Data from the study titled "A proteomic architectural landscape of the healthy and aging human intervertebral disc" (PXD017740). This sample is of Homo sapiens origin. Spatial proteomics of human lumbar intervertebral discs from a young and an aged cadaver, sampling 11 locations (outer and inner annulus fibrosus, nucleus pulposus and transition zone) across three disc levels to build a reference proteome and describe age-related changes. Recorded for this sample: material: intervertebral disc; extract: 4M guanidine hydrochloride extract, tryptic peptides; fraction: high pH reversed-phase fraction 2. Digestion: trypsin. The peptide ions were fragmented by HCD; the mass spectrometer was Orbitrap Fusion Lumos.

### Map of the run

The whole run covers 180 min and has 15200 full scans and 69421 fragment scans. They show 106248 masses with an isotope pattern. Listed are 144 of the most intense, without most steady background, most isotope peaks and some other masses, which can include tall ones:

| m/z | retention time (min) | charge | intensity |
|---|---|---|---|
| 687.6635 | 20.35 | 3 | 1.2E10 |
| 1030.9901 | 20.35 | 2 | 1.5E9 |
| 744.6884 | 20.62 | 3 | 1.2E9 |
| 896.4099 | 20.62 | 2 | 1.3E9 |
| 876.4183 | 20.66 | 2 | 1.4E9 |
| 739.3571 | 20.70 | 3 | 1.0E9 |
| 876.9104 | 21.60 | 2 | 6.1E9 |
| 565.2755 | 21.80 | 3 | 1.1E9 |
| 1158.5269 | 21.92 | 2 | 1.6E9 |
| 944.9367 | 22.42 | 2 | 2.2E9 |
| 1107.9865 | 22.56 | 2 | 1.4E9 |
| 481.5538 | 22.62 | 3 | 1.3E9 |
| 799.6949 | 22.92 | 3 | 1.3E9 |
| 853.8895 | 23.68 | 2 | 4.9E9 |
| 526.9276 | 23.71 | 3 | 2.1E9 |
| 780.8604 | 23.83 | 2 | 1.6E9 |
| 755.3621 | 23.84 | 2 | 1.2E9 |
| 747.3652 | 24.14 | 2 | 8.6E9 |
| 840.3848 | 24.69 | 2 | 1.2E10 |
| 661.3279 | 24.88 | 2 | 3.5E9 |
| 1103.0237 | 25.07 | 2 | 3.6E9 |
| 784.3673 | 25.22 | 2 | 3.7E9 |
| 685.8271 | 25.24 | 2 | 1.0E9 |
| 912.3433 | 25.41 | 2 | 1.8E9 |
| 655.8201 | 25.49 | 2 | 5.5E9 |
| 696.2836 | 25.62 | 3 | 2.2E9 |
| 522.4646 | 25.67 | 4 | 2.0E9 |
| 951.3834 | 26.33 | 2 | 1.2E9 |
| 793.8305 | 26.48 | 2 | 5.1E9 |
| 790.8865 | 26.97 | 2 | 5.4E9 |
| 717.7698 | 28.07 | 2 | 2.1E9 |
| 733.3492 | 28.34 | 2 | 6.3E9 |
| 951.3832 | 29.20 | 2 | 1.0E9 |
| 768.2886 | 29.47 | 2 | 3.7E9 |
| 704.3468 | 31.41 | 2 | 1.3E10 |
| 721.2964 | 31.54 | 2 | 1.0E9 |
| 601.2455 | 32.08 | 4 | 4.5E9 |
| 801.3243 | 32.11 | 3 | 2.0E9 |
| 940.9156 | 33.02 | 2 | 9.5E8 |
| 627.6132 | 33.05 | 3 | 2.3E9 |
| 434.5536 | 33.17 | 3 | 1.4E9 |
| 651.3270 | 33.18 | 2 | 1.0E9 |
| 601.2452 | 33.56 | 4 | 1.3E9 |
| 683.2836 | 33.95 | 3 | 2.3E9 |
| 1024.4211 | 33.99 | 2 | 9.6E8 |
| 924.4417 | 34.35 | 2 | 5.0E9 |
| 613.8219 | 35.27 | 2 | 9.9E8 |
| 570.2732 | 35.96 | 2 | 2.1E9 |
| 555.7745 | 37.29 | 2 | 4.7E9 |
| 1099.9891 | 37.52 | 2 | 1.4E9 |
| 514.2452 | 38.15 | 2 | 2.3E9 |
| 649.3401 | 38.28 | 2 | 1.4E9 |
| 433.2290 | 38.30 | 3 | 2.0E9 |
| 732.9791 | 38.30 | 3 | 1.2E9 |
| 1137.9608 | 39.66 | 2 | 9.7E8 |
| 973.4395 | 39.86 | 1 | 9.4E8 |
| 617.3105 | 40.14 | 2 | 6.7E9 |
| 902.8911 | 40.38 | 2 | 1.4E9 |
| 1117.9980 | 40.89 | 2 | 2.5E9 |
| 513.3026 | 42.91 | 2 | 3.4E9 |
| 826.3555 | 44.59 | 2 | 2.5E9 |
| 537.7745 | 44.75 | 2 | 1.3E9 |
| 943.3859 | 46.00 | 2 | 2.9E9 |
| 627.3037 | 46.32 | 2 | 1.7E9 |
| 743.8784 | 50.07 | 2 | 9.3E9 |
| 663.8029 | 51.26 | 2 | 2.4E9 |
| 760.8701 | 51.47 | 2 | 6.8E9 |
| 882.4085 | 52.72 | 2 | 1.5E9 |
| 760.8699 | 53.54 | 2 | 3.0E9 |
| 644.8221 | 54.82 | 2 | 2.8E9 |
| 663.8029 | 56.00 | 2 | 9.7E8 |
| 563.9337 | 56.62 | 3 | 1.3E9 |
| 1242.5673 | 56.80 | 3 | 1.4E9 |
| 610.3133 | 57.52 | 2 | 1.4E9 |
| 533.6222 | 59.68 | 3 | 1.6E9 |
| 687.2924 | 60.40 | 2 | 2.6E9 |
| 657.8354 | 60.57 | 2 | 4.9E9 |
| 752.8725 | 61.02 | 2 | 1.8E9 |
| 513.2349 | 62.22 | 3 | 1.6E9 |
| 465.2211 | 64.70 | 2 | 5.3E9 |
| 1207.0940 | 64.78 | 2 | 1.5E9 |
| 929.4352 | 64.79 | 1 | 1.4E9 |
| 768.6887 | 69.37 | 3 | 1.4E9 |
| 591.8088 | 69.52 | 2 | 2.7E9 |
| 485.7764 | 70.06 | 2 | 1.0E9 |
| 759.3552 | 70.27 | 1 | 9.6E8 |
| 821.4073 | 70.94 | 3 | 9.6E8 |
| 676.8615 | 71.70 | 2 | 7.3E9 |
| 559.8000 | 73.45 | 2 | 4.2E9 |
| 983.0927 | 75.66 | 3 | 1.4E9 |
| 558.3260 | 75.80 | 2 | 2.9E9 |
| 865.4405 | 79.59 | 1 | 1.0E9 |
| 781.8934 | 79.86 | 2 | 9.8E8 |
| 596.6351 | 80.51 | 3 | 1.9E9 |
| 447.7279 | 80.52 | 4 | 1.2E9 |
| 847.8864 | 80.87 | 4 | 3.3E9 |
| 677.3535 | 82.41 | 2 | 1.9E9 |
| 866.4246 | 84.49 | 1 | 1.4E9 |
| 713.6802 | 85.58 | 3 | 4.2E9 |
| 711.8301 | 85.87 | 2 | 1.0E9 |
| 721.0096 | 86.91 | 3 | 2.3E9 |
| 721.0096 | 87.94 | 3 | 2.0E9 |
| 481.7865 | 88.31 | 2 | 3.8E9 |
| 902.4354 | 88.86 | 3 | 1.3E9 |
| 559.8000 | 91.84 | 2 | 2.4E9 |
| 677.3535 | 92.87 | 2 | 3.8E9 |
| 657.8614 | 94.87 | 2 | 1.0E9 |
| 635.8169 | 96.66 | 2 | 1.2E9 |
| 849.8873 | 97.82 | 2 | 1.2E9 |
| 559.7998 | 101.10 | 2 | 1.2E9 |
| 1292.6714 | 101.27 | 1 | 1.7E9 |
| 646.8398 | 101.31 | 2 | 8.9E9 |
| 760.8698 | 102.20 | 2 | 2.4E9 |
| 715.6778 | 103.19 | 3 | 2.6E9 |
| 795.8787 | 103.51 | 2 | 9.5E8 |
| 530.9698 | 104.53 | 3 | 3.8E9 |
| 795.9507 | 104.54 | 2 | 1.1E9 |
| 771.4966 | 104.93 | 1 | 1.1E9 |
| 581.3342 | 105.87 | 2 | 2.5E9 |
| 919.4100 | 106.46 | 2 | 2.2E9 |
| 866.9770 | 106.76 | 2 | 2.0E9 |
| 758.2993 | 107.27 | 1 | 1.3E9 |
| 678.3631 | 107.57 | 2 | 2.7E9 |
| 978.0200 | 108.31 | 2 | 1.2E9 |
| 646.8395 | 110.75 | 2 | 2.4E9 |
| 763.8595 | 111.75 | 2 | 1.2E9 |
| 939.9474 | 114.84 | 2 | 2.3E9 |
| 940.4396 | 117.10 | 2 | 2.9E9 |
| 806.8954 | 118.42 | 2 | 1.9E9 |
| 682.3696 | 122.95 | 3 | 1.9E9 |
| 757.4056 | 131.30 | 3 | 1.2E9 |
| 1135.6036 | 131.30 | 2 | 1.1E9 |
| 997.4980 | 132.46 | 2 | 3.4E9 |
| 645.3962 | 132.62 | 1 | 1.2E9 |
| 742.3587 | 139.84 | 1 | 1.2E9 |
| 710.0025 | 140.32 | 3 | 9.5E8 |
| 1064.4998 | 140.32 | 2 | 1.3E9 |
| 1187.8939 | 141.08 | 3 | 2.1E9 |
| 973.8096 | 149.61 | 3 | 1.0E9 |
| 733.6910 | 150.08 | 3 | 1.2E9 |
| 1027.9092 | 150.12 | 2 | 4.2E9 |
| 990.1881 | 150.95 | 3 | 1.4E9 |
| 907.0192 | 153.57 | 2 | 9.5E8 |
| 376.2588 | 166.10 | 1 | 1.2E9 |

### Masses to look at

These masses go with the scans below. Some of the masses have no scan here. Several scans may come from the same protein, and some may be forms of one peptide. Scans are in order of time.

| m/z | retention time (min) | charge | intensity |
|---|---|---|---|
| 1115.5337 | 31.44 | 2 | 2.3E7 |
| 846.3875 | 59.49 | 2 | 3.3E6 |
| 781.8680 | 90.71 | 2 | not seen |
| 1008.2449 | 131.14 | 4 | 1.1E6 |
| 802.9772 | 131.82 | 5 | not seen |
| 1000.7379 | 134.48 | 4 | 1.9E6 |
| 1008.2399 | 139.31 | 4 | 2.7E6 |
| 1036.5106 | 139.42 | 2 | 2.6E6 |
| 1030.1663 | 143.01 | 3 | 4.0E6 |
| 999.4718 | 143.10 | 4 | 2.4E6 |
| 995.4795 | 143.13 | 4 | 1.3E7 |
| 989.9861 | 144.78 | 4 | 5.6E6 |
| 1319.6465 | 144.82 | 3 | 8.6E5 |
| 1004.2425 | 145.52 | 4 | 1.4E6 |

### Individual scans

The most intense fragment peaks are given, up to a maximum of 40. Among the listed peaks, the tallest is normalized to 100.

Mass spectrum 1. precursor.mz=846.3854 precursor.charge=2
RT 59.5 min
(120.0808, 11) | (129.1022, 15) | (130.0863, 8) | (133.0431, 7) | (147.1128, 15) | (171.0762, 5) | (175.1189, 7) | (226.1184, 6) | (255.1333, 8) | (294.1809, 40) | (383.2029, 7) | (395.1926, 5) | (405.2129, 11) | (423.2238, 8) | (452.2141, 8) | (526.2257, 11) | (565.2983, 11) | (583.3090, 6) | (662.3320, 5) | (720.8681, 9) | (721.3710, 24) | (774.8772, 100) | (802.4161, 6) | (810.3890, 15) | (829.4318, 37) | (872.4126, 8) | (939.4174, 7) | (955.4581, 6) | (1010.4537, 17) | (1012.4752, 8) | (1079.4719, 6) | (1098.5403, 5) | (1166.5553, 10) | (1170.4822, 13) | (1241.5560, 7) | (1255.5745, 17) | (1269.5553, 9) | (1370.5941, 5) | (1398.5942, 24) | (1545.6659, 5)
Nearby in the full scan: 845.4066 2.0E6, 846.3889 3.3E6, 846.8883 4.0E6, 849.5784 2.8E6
Proposed peptides:
- [Formyl]-DPERPGTSAAC[Carbamidomethyl]VEFK, probability 85%
- other, probability 15%
Peak annotations: 120.0808 immonium F, 129.1022 y1-H2O+, 130.0863 y1-NH3+, 133.0431 immonium C(cam), 147.1128 y1+, 294.1809 y2+, 383.2029 int PER, 405.2129 y3-H2O+, 423.2238 y3+, 526.2257 b4+, 774.8772 y14++, 939.4174 b9+, 1010.4537 b10+, 1012.4752 y9+, 1166.5553 y11+, 1170.4822 b11+, 1241.5560 a12+, 1269.5553 b12+, 1370.5941 a13+, 1398.5942 b13+, 1545.6659 b14+

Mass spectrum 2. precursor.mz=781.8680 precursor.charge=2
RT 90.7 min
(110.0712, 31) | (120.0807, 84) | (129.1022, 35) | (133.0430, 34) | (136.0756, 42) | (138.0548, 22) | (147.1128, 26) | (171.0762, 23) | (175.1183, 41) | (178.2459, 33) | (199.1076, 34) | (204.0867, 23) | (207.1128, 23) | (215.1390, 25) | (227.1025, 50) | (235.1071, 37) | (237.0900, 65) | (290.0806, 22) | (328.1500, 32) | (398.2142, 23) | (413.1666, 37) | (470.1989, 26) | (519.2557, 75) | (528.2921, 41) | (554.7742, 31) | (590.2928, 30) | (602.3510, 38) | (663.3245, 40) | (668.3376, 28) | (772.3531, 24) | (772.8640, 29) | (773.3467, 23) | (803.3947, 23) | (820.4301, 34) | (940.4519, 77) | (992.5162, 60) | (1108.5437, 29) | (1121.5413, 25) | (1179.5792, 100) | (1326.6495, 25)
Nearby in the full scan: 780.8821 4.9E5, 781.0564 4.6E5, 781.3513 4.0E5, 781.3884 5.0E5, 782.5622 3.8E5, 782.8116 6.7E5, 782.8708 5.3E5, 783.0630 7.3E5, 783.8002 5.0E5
Proposed peptides:
- HPPPVPAEDPAAFSM, probability 90%
Peak annotations: 110.0712 immonium H, 120.0807 immonium F, 207.1128 int FS-CO, 235.1071 int FS, 237.0900 y2+, 413.1666 int PAED, 519.2557 b10++, 528.2921 b5+, 554.7742 b11++, 590.2928 b12++, 772.8640 parent-H2O++, 940.4519 b9+, 1108.5437 b11+, 1179.5792 b12+, 1326.6495 b13+

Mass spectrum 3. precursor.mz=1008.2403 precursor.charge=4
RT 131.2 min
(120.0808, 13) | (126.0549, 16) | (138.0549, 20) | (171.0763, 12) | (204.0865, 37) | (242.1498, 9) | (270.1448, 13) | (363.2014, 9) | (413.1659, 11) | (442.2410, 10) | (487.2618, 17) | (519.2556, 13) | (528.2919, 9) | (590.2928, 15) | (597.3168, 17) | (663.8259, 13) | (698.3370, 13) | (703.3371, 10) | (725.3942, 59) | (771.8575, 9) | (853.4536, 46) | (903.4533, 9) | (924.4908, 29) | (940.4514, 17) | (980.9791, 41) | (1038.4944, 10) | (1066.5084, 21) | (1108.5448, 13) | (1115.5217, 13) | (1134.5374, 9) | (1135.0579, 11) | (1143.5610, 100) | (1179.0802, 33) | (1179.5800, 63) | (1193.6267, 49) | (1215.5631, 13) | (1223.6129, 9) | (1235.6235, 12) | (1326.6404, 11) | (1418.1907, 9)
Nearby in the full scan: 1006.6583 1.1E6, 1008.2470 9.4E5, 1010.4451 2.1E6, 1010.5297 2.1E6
Proposed peptides:
- HPPPVPAEDPAAFSM[Oxidation]LAPLDPLGH[Carbamidomethyl]NYGVYTVTDQSPR, probability 35%
- other, probability 65%
Peak annotations: 120.0808 immonium F, 413.1659 int PAED, 487.2618 y4+, 519.2556 b10++, 528.2919 b5+, 590.2928 b12++, 663.8259 b13++, 698.3370 b14-H2O++, 703.3371 y6+, 771.8575 b15-H2O++, 903.4533 y8+, 940.4514 b9+, 980.9791 y17++, 1038.4944 y18++, 1066.5084 y9+, 1108.5448 b11+, 1135.0579 y20-NH3++, 1143.5610 y20++, 1179.0802 y21++, 1179.5800 b12+, 1235.6235 y22++, 1326.6404 b13+

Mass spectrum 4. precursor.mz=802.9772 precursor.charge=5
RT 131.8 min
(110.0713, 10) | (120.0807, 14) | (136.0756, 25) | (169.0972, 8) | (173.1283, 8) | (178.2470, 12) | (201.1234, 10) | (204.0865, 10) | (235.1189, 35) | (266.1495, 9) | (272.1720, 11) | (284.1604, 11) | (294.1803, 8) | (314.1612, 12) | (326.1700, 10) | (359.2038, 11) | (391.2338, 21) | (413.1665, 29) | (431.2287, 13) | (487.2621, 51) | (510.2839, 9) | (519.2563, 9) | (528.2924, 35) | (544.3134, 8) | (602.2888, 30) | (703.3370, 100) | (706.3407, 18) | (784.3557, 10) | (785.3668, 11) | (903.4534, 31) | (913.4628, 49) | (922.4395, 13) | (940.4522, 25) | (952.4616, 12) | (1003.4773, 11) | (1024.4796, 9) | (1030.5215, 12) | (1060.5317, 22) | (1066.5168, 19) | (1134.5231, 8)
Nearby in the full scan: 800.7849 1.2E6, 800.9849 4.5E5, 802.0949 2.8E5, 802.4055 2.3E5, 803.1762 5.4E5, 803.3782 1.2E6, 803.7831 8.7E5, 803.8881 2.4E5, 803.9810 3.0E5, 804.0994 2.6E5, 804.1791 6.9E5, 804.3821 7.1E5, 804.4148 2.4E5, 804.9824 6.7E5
Proposed peptides:
- HPPPVPAEDPAAFSM[Oxidation]LAPLDPLGHNYGVYTVTDQSPR + a calcium ion in place of two protons (+37.947 Da) (site open), probability 25%
- HPPPVPAEDPAAFSMLAP[Oxidation]LDPLGHNYGVYTVTDQSPR with a calcium ion in place of two protons (+37.947 Da); the site is not settled, probability 10%
- other, probability 65%
The fragments leave the site open.
Peak annotations, assuming the first: 110.0713 immonium H, 120.0807 immonium F, 136.0756 immonium Y, 169.0972 int PA, 173.1283 int TV-CO, 201.1234 int TV, 235.1189 b2+, 272.1720 y2+, 294.1803 int PPV, 314.1612 b3-H2O+, 359.2038 y3+, 391.2338 int PPPV, 413.1665 int PAED, 487.2621 y4+, 510.2839 b5-H2O+, 519.2563 b10++, 528.2924 b5+, 602.2888 y5+, 703.3370 y6+, 903.4534 y8+, 922.4395 b9-H2O+, 940.4522 b9+, 952.4616 y17++, 1003.4773 parent++++, 1024.4796 y28+++, 1066.5168 y9+

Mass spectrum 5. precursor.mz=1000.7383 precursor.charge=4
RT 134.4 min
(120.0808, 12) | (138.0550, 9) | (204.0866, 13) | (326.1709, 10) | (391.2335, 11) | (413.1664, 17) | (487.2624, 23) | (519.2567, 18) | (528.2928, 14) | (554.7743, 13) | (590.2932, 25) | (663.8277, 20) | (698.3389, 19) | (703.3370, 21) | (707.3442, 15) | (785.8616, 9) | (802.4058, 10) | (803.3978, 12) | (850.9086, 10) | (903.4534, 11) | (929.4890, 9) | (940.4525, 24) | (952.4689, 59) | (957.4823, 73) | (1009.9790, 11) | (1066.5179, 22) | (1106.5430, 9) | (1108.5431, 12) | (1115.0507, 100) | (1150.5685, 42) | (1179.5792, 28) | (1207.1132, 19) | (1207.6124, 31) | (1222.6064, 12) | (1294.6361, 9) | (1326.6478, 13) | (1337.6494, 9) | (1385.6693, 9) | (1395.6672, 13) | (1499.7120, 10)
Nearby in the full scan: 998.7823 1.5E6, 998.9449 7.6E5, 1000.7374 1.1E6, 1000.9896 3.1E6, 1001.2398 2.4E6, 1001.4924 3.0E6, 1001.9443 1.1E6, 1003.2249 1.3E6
Proposed peptides: no confident match

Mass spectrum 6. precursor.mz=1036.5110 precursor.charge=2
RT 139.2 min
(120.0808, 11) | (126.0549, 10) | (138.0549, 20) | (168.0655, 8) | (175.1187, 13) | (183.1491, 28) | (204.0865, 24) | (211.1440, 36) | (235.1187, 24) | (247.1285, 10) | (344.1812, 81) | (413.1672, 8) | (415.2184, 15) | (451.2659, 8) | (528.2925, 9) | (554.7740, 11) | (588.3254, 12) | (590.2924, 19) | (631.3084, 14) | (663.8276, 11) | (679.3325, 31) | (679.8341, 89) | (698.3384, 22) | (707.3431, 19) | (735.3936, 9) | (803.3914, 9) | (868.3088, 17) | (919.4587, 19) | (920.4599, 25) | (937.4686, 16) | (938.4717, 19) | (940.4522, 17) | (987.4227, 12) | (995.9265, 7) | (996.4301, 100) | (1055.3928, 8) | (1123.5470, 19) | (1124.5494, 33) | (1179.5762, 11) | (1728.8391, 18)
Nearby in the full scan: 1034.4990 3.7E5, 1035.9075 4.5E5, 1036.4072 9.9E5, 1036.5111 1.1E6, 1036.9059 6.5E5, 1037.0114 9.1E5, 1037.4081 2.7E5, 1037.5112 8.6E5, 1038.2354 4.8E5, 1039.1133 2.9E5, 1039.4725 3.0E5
Relative to scan 2, this peptide measures about 509.29 Da heavier. Recurring here: that scan's b5+, b9+, b11++, b12+ and b12++.
Proposed peptides:
- HPPPVPAEDPAAFSMLAPLD, probability 98%
Peak annotations: 120.0808 immonium F, 235.1187 b2+, 247.1285 y2+, 344.1812 y3+, 413.1672 int PAED, 415.2184 y4+, 528.2925 b5+, 554.7740 b11++, 590.2924 b12++, 663.8276 b13++, 698.3384 b14-H2O++, 707.3431 b14++, 940.4522 b9+, 1179.5762 b12+, 1728.8391 b17+

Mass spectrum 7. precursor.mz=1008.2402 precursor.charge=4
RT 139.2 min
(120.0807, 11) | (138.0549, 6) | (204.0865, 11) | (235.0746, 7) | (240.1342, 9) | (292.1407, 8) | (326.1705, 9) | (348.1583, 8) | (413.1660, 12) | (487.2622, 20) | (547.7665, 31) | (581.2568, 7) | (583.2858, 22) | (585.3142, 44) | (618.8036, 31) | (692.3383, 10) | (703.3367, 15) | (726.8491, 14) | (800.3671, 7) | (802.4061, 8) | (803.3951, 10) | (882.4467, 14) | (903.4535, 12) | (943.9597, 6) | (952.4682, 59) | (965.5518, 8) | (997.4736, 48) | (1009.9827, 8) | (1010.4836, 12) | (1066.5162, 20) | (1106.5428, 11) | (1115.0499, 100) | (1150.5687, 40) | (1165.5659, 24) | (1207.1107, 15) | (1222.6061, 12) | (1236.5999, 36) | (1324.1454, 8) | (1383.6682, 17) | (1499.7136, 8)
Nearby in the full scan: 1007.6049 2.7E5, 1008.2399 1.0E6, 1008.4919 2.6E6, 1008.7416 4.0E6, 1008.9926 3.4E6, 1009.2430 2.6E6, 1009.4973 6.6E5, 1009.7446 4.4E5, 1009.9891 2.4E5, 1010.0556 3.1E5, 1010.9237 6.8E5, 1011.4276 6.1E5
Proposed peptides:
- H[Carbamidomethyl]PPPVPAEDPAAFSM[Oxidation]LAPLDPLGHNYGVYTVTDQSPR, probability 50%
- [Carbamidomethyl]-HPPPVPAEDPAAFSM[Oxidation]LAPLDPLGHNYGVYTVTDQSPR, probability 20%
- other, probability 30%
The fragments leave the site open.
Peak annotations, assuming the first: 120.0807 immonium F, 235.0746 int SM[Oxidation], 240.1342 int PAA, 292.1407 b2+, 326.1705 int PLD, 348.1583 int SM[Oxidation]L, 413.1660 int PAED, 487.2622 y4+, 547.7665 b10++, 581.2568 int PAEDPA, 583.2858 b11++, 585.3142 b5+, 618.8036 b12++, 692.3383 b13++, 703.3367 y6+, 726.8491 b14-H2O++, 800.3671 b15-H2O++, 802.4061 y7+, 882.4467 b8+, 903.4535 y8+, 943.9597 y17-NH3++, 952.4682 y17++, 997.4736 b9+, 1009.9827 y18++, 1010.4836 y18++ isotope, 1066.5162 y9+, 1106.5428 y20-NH3++, 1115.0499 y20++, 1150.5687 y21++, 1165.5659 b11+, 1207.1107 y22++, 1222.6061 y11+, 1236.5999 b12+, 1324.1454 y24++, 1383.6682 b13+, 1499.7136 y13+

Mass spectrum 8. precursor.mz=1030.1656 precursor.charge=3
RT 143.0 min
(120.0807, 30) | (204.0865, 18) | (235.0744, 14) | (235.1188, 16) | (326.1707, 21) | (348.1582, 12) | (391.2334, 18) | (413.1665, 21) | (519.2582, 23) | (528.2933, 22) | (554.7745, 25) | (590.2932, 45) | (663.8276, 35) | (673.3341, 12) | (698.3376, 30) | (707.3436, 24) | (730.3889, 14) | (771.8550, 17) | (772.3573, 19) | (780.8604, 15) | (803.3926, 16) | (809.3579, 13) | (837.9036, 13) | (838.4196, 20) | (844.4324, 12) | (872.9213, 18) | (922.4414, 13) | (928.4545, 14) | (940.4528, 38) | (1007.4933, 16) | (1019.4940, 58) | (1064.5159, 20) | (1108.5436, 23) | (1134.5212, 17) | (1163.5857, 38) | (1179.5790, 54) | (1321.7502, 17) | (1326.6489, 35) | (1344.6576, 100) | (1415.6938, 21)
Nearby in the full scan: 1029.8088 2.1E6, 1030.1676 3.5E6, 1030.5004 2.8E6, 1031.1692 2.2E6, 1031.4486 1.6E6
Compared with scan 6, this peptide measures about 1016.47 Da heavier. Recurring here: scan 6's b2+, b5+, b9+, b11++, b12+, b12++, b13++ and b14++.
Proposed peptides:
- HPPPVPAEDPAAFSM[Oxidation]LAPLDPLGHNYGVY, probability 99%
Peak annotations: 120.0807 immonium F, 235.0744 int SM[Oxidation], 235.1188 b2+, 326.1707 int PLD, 348.1582 int SM[Oxidation]L, 391.2334 int PPPV, 413.1665 int PAED, 519.2582 b10++, 528.2933 b5+, 554.7745 b11++, 590.2932 b12++, 663.8276 b13++, 698.3376 b14-H2O++, 707.3436 b14++, 771.8550 b15-H2O++, 772.3573 b15-H2O++ isotope, 780.8604 b15++, 809.3579 y7+, 872.9213 b17++, 922.4414 y8+, 940.4528 b9+, 1019.4940 y9+, 1108.5436 b11+, 1134.5212 y10+, 1179.5790 b12+, 1326.6489 b13+, 1344.6576 y12+, 1415.6938 y13+

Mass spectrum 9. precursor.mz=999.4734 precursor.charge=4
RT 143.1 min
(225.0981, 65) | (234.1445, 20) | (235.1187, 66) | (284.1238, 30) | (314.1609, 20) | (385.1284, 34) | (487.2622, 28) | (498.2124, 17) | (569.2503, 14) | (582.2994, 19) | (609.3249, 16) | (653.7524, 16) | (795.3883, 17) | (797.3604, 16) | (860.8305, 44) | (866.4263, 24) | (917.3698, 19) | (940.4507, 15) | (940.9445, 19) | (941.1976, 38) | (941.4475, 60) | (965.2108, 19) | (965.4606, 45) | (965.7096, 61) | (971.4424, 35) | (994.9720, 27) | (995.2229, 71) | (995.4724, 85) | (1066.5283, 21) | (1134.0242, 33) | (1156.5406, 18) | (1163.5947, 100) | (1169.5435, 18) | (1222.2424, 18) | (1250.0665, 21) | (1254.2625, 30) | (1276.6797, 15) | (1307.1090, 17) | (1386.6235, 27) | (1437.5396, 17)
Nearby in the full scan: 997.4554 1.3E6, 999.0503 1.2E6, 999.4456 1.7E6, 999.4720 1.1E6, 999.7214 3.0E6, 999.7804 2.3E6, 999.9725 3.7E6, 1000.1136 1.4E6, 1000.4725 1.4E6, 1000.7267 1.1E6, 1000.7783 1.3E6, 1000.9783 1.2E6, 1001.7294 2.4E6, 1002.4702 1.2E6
Proposed peptides:
- HPPPVPAEDPAAFSMLAPLDPLGHNYGVYTVTDQSPR and a calcium ion in place of two protons (+37.947 Da), position not fixed by the fragments, probability 40%
- other, probability 60%
Peak annotations: 235.1187 b2+, 284.1238 int DPA, 314.1609 b3-H2O+, 487.2622 y4+, 940.4507 b9+, 940.9445 y35++++, 941.1976 y35++++ isotope, 941.4475 y35++++ 2nd isotope, 965.2108 y36++++, 965.4606 y36++++ isotope, 965.7096 y36++++ 2nd isotope, 994.9720 parent-H2O++++, 995.2229 parent-NH3++++, 995.4724 parent-NH3++++ isotope, 1066.5283 y9+, 1134.0242 y20++, 1156.5406 y32+++, 1169.5435 y21++, 1254.2625 y35+++

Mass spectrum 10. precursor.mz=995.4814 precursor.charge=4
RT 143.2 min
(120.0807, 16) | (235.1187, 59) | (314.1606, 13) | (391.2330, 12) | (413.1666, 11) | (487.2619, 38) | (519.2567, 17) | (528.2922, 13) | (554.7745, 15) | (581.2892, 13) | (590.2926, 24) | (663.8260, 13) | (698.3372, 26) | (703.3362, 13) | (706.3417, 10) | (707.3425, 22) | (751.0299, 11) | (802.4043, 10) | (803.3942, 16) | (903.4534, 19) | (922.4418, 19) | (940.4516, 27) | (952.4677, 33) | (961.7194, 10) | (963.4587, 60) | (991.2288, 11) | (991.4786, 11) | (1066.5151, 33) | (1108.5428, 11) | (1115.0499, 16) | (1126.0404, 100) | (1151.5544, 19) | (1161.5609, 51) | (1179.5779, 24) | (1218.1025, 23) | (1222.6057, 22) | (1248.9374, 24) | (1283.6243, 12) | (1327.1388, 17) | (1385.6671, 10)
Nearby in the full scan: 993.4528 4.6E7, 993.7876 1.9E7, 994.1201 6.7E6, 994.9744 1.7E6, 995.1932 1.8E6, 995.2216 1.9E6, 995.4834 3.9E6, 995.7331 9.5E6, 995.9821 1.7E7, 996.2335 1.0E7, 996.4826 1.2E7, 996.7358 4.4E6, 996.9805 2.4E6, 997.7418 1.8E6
Relative to scan 6, the neutral mass is about 1906.89 Da heavier. The peaks in common include that scan's b2+, b5+, b9+, b11++, b12+, b12++, b13++ and b14++.
Proposed peptides:
- HPPPVPAEDPAAFSMLAPLDPLGHNYGVYTVTDQSPR plus a sodium ion in place of a proton (+21.982 Da), site not determined, probability 90%
Peak annotations: 120.0807 immonium F, 235.1187 b2+, 314.1606 b3-H2O+, 391.2330 int PPPV, 413.1666 int PAED, 487.2619 y4+, 519.2567 b10++, 528.2922 b5+, 554.7745 b11++, 581.2892 b12-H2O++, 590.2926 b12++, 663.8260 b13++, 698.3372 b14-H2O++, 703.3362 y6+, 707.3425 b14++, 751.0299 y20+++, 802.4043 y7+, 903.4534 y8+, 922.4418 b9-H2O+, 940.4516 b9+, 952.4677 y17++, 991.2288 parent-NH3++++, 991.4786 parent-NH3++++ isotope, 1066.5151 y9+, 1108.5428 b11+, 1126.0404 y20++, 1161.5609 y21++, 1179.5779 b12+, 1218.1025 y22++, 1222.6057 y11+, 1248.9374 y35+++, 1283.6243 y23++, 1327.1388 y24++, 1385.6671 y12+

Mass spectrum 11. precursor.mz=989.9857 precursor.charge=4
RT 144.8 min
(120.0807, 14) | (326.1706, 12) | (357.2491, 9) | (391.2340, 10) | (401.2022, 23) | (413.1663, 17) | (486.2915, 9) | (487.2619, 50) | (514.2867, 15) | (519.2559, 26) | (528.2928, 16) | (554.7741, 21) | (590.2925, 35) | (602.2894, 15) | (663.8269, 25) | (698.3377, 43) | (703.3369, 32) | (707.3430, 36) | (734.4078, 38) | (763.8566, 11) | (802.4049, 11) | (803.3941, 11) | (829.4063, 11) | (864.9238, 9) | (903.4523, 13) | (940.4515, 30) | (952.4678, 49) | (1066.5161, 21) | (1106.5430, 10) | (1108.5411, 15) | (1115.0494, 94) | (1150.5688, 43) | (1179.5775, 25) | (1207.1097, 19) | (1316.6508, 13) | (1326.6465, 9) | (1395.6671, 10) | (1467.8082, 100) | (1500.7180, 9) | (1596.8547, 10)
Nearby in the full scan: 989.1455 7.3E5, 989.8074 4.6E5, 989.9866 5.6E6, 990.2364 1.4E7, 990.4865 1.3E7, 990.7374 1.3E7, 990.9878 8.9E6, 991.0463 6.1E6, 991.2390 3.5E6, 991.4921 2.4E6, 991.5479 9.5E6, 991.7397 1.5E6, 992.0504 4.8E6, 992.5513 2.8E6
Relative to scan 10, this peptide measures about 21.98 Da lighter. Shared peaks include that scan's b13++, b14++, y4+, y6+, y7+, y8+, y9+ and y17++. Shifted by that mass, divided by the ion's charge: scan 10's y20++ to 1115.0494, y21++ to 1150.5688, y22++ to 1207.1097.
Proposed peptides:
- HPPPVPAEDPAAFSMLAPLDPLGHNYGVYTVTDQSPR, probability 90%
Peak annotations: 120.0807 immonium F, 326.1706 int PLD, 391.2340 int PPPV, 413.1663 int PAED, 487.2619 y4+, 519.2559 b10++, 528.2928 b5+, 554.7741 b11++, 590.2925 b12++, 602.2894 y5+, 663.8269 b13++, 698.3377 b14-H2O++, 703.3369 y6+, 707.3430 b14++, 763.8566 b15-H2O++, 802.4049 y7+, 829.4063 b16++, 864.9238 b17++, 903.4523 y8+, 940.4515 b9+, 952.4678 y17++, 1066.5161 y9+, 1106.5430 y20-NH3++, 1108.5411 b11+, 1115.0494 y20++, 1150.5688 y21++, 1179.5775 b12+, 1207.1097 y22++, 1326.6465 b13+, 1395.6671 b14-H2O+, 1500.7180 y28-NH3++

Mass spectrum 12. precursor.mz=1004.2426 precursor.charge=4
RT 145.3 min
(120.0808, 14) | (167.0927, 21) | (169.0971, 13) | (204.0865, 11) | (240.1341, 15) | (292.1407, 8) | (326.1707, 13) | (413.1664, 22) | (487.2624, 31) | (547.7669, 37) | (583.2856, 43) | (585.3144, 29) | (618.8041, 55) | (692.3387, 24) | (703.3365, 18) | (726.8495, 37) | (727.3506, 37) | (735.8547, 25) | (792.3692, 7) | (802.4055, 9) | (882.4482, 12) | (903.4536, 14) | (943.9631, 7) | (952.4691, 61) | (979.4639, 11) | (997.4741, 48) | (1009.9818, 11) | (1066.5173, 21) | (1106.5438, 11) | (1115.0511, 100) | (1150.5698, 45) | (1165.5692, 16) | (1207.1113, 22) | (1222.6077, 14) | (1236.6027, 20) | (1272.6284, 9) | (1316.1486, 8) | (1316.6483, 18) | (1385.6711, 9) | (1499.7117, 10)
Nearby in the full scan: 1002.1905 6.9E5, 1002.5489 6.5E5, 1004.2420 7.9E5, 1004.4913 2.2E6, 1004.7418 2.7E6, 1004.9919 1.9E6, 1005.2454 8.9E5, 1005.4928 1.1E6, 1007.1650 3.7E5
Compared with scan 11, this peptide measures about 57.03 Da heavier. The peaks in common include that scan's y6+, y7+, y8+, y9+, y17++, y20++, y21++ and y22++. Shifted by that mass, divided by the ion's charge: that scan's b5+ to 585.3144, b9+ to 997.4741, b10++ to 547.7669, b11+ to 1165.5692, b11++ to 583.2856.
Proposed peptides:
- H[Carbamidomethyl]PPPVPAEDPAAFSMLAPLDPLGHNYGVYTVTDQSPR, probability 65%
- [Carbamidomethyl]-HPPPVPAEDPAAFSMLAPLDPLGHNYGVYTVTDQSPR, probability 5%
- other, probability 30%
The fragments leave the site open.
Peak annotations, assuming the first: 120.0808 immonium F, 167.0927 a1+, 169.0971 int PA, 240.1341 int PAA, 292.1407 b2+, 326.1707 int PLD, 413.1664 int PAED, 487.2624 y4+, 547.7669 b10++, 583.2856 b11++, 585.3144 b5+, 618.8041 b12++, 692.3387 b13++, 703.3365 y6+, 726.8495 b14-H2O++, 727.3506 b14-H2O++ isotope, 735.8547 b14++, 792.3692 b15-H2O++, 802.4055 y7+, 882.4482 b8+, 903.4536 y8+, 943.9631 y17-NH3++, 952.4691 y17++, 979.4639 b9-H2O+, 997.4741 b9+, 1009.9818 y18++, 1066.5173 y9+, 1106.5438 y20-NH3++, 1115.0511 y20++, 1150.5698 y21++, 1165.5692 b11+, 1207.1113 y22++, 1222.6077 y11+, 1236.6027 b12+, 1272.6284 y23++, 1316.1486 y24++, 1316.6483 y24++ isotope, 1385.6711 y12+, 1499.7117 y13+

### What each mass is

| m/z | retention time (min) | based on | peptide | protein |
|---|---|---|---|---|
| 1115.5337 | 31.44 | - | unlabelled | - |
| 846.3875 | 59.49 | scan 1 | [Formyl]-DPERPGTSAAC[Carbamidomethyl]VEFK | CILP2 |
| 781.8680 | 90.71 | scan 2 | HPPPVPAEDPAAFSM | CILP2 |
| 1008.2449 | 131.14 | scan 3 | HPPPVPAEDPAAFSM[Oxidation]LAPLDPLGH[Carbamidomethyl]NYGVYTVTDQSPR (only a guess) | CILP2, if the peptide is right |
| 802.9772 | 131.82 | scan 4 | HPPPVPAEDPAAFSM[Oxidation]LAPLDPLGHNYGVYTVTDQSPR, carrying a calcium ion in place of two protons (+37.947 Da) at an undetermined site (only a guess) | CILP2, if the peptide is right |
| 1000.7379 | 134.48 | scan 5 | unlabelled | - |
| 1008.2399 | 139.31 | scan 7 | H[Carbamidomethyl]PPPVPAEDPAAFSM[Oxidation]LAPLDPLGHNYGVYTVTDQSPR (only a guess) | CILP2, if the peptide is right |
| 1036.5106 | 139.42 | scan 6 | HPPPVPAEDPAAFSMLAPLD | CILP2 |
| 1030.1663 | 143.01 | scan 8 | HPPPVPAEDPAAFSM[Oxidation]LAPLDPLGHNYGVY | CILP2 |
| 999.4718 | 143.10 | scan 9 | HPPPVPAEDPAAFSMLAPLDPLGHNYGVYTVTDQSPR with a calcium ion in place of two protons (+37.947 Da); the site is not settled (only a guess) | CILP2, if the peptide is right |
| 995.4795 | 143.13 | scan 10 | HPPPVPAEDPAAFSMLAPLDPLGHNYGVYTVTDQSPR + a sodium ion in place of a proton (+21.982 Da) (site open) | CILP2 |
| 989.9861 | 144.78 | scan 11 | HPPPVPAEDPAAFSMLAPLDPLGHNYGVYTVTDQSPR | CILP2 |
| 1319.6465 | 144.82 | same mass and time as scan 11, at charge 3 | HPPPVPAEDPAAFSMLAPLDPLGHNYGVYTVTDQSPR | CILP2 |
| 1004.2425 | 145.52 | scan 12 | H[Carbamidomethyl]PPPVPAEDPAAFSMLAPLDPLGHNYGVYTVTDQSPR (uncertain) | CILP2, if the peptide is right |

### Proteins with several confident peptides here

- Scans 1, 2, 6, 8, 10 and 11: 5 peptides of Cartilage intermediate layer protein 2 (CILP2, Q8IUL8). These scans cover residues 980-994 and 1034-1070 of its 1156 residues. Scans 3, 4, 7, 9 and 12 may belong here too.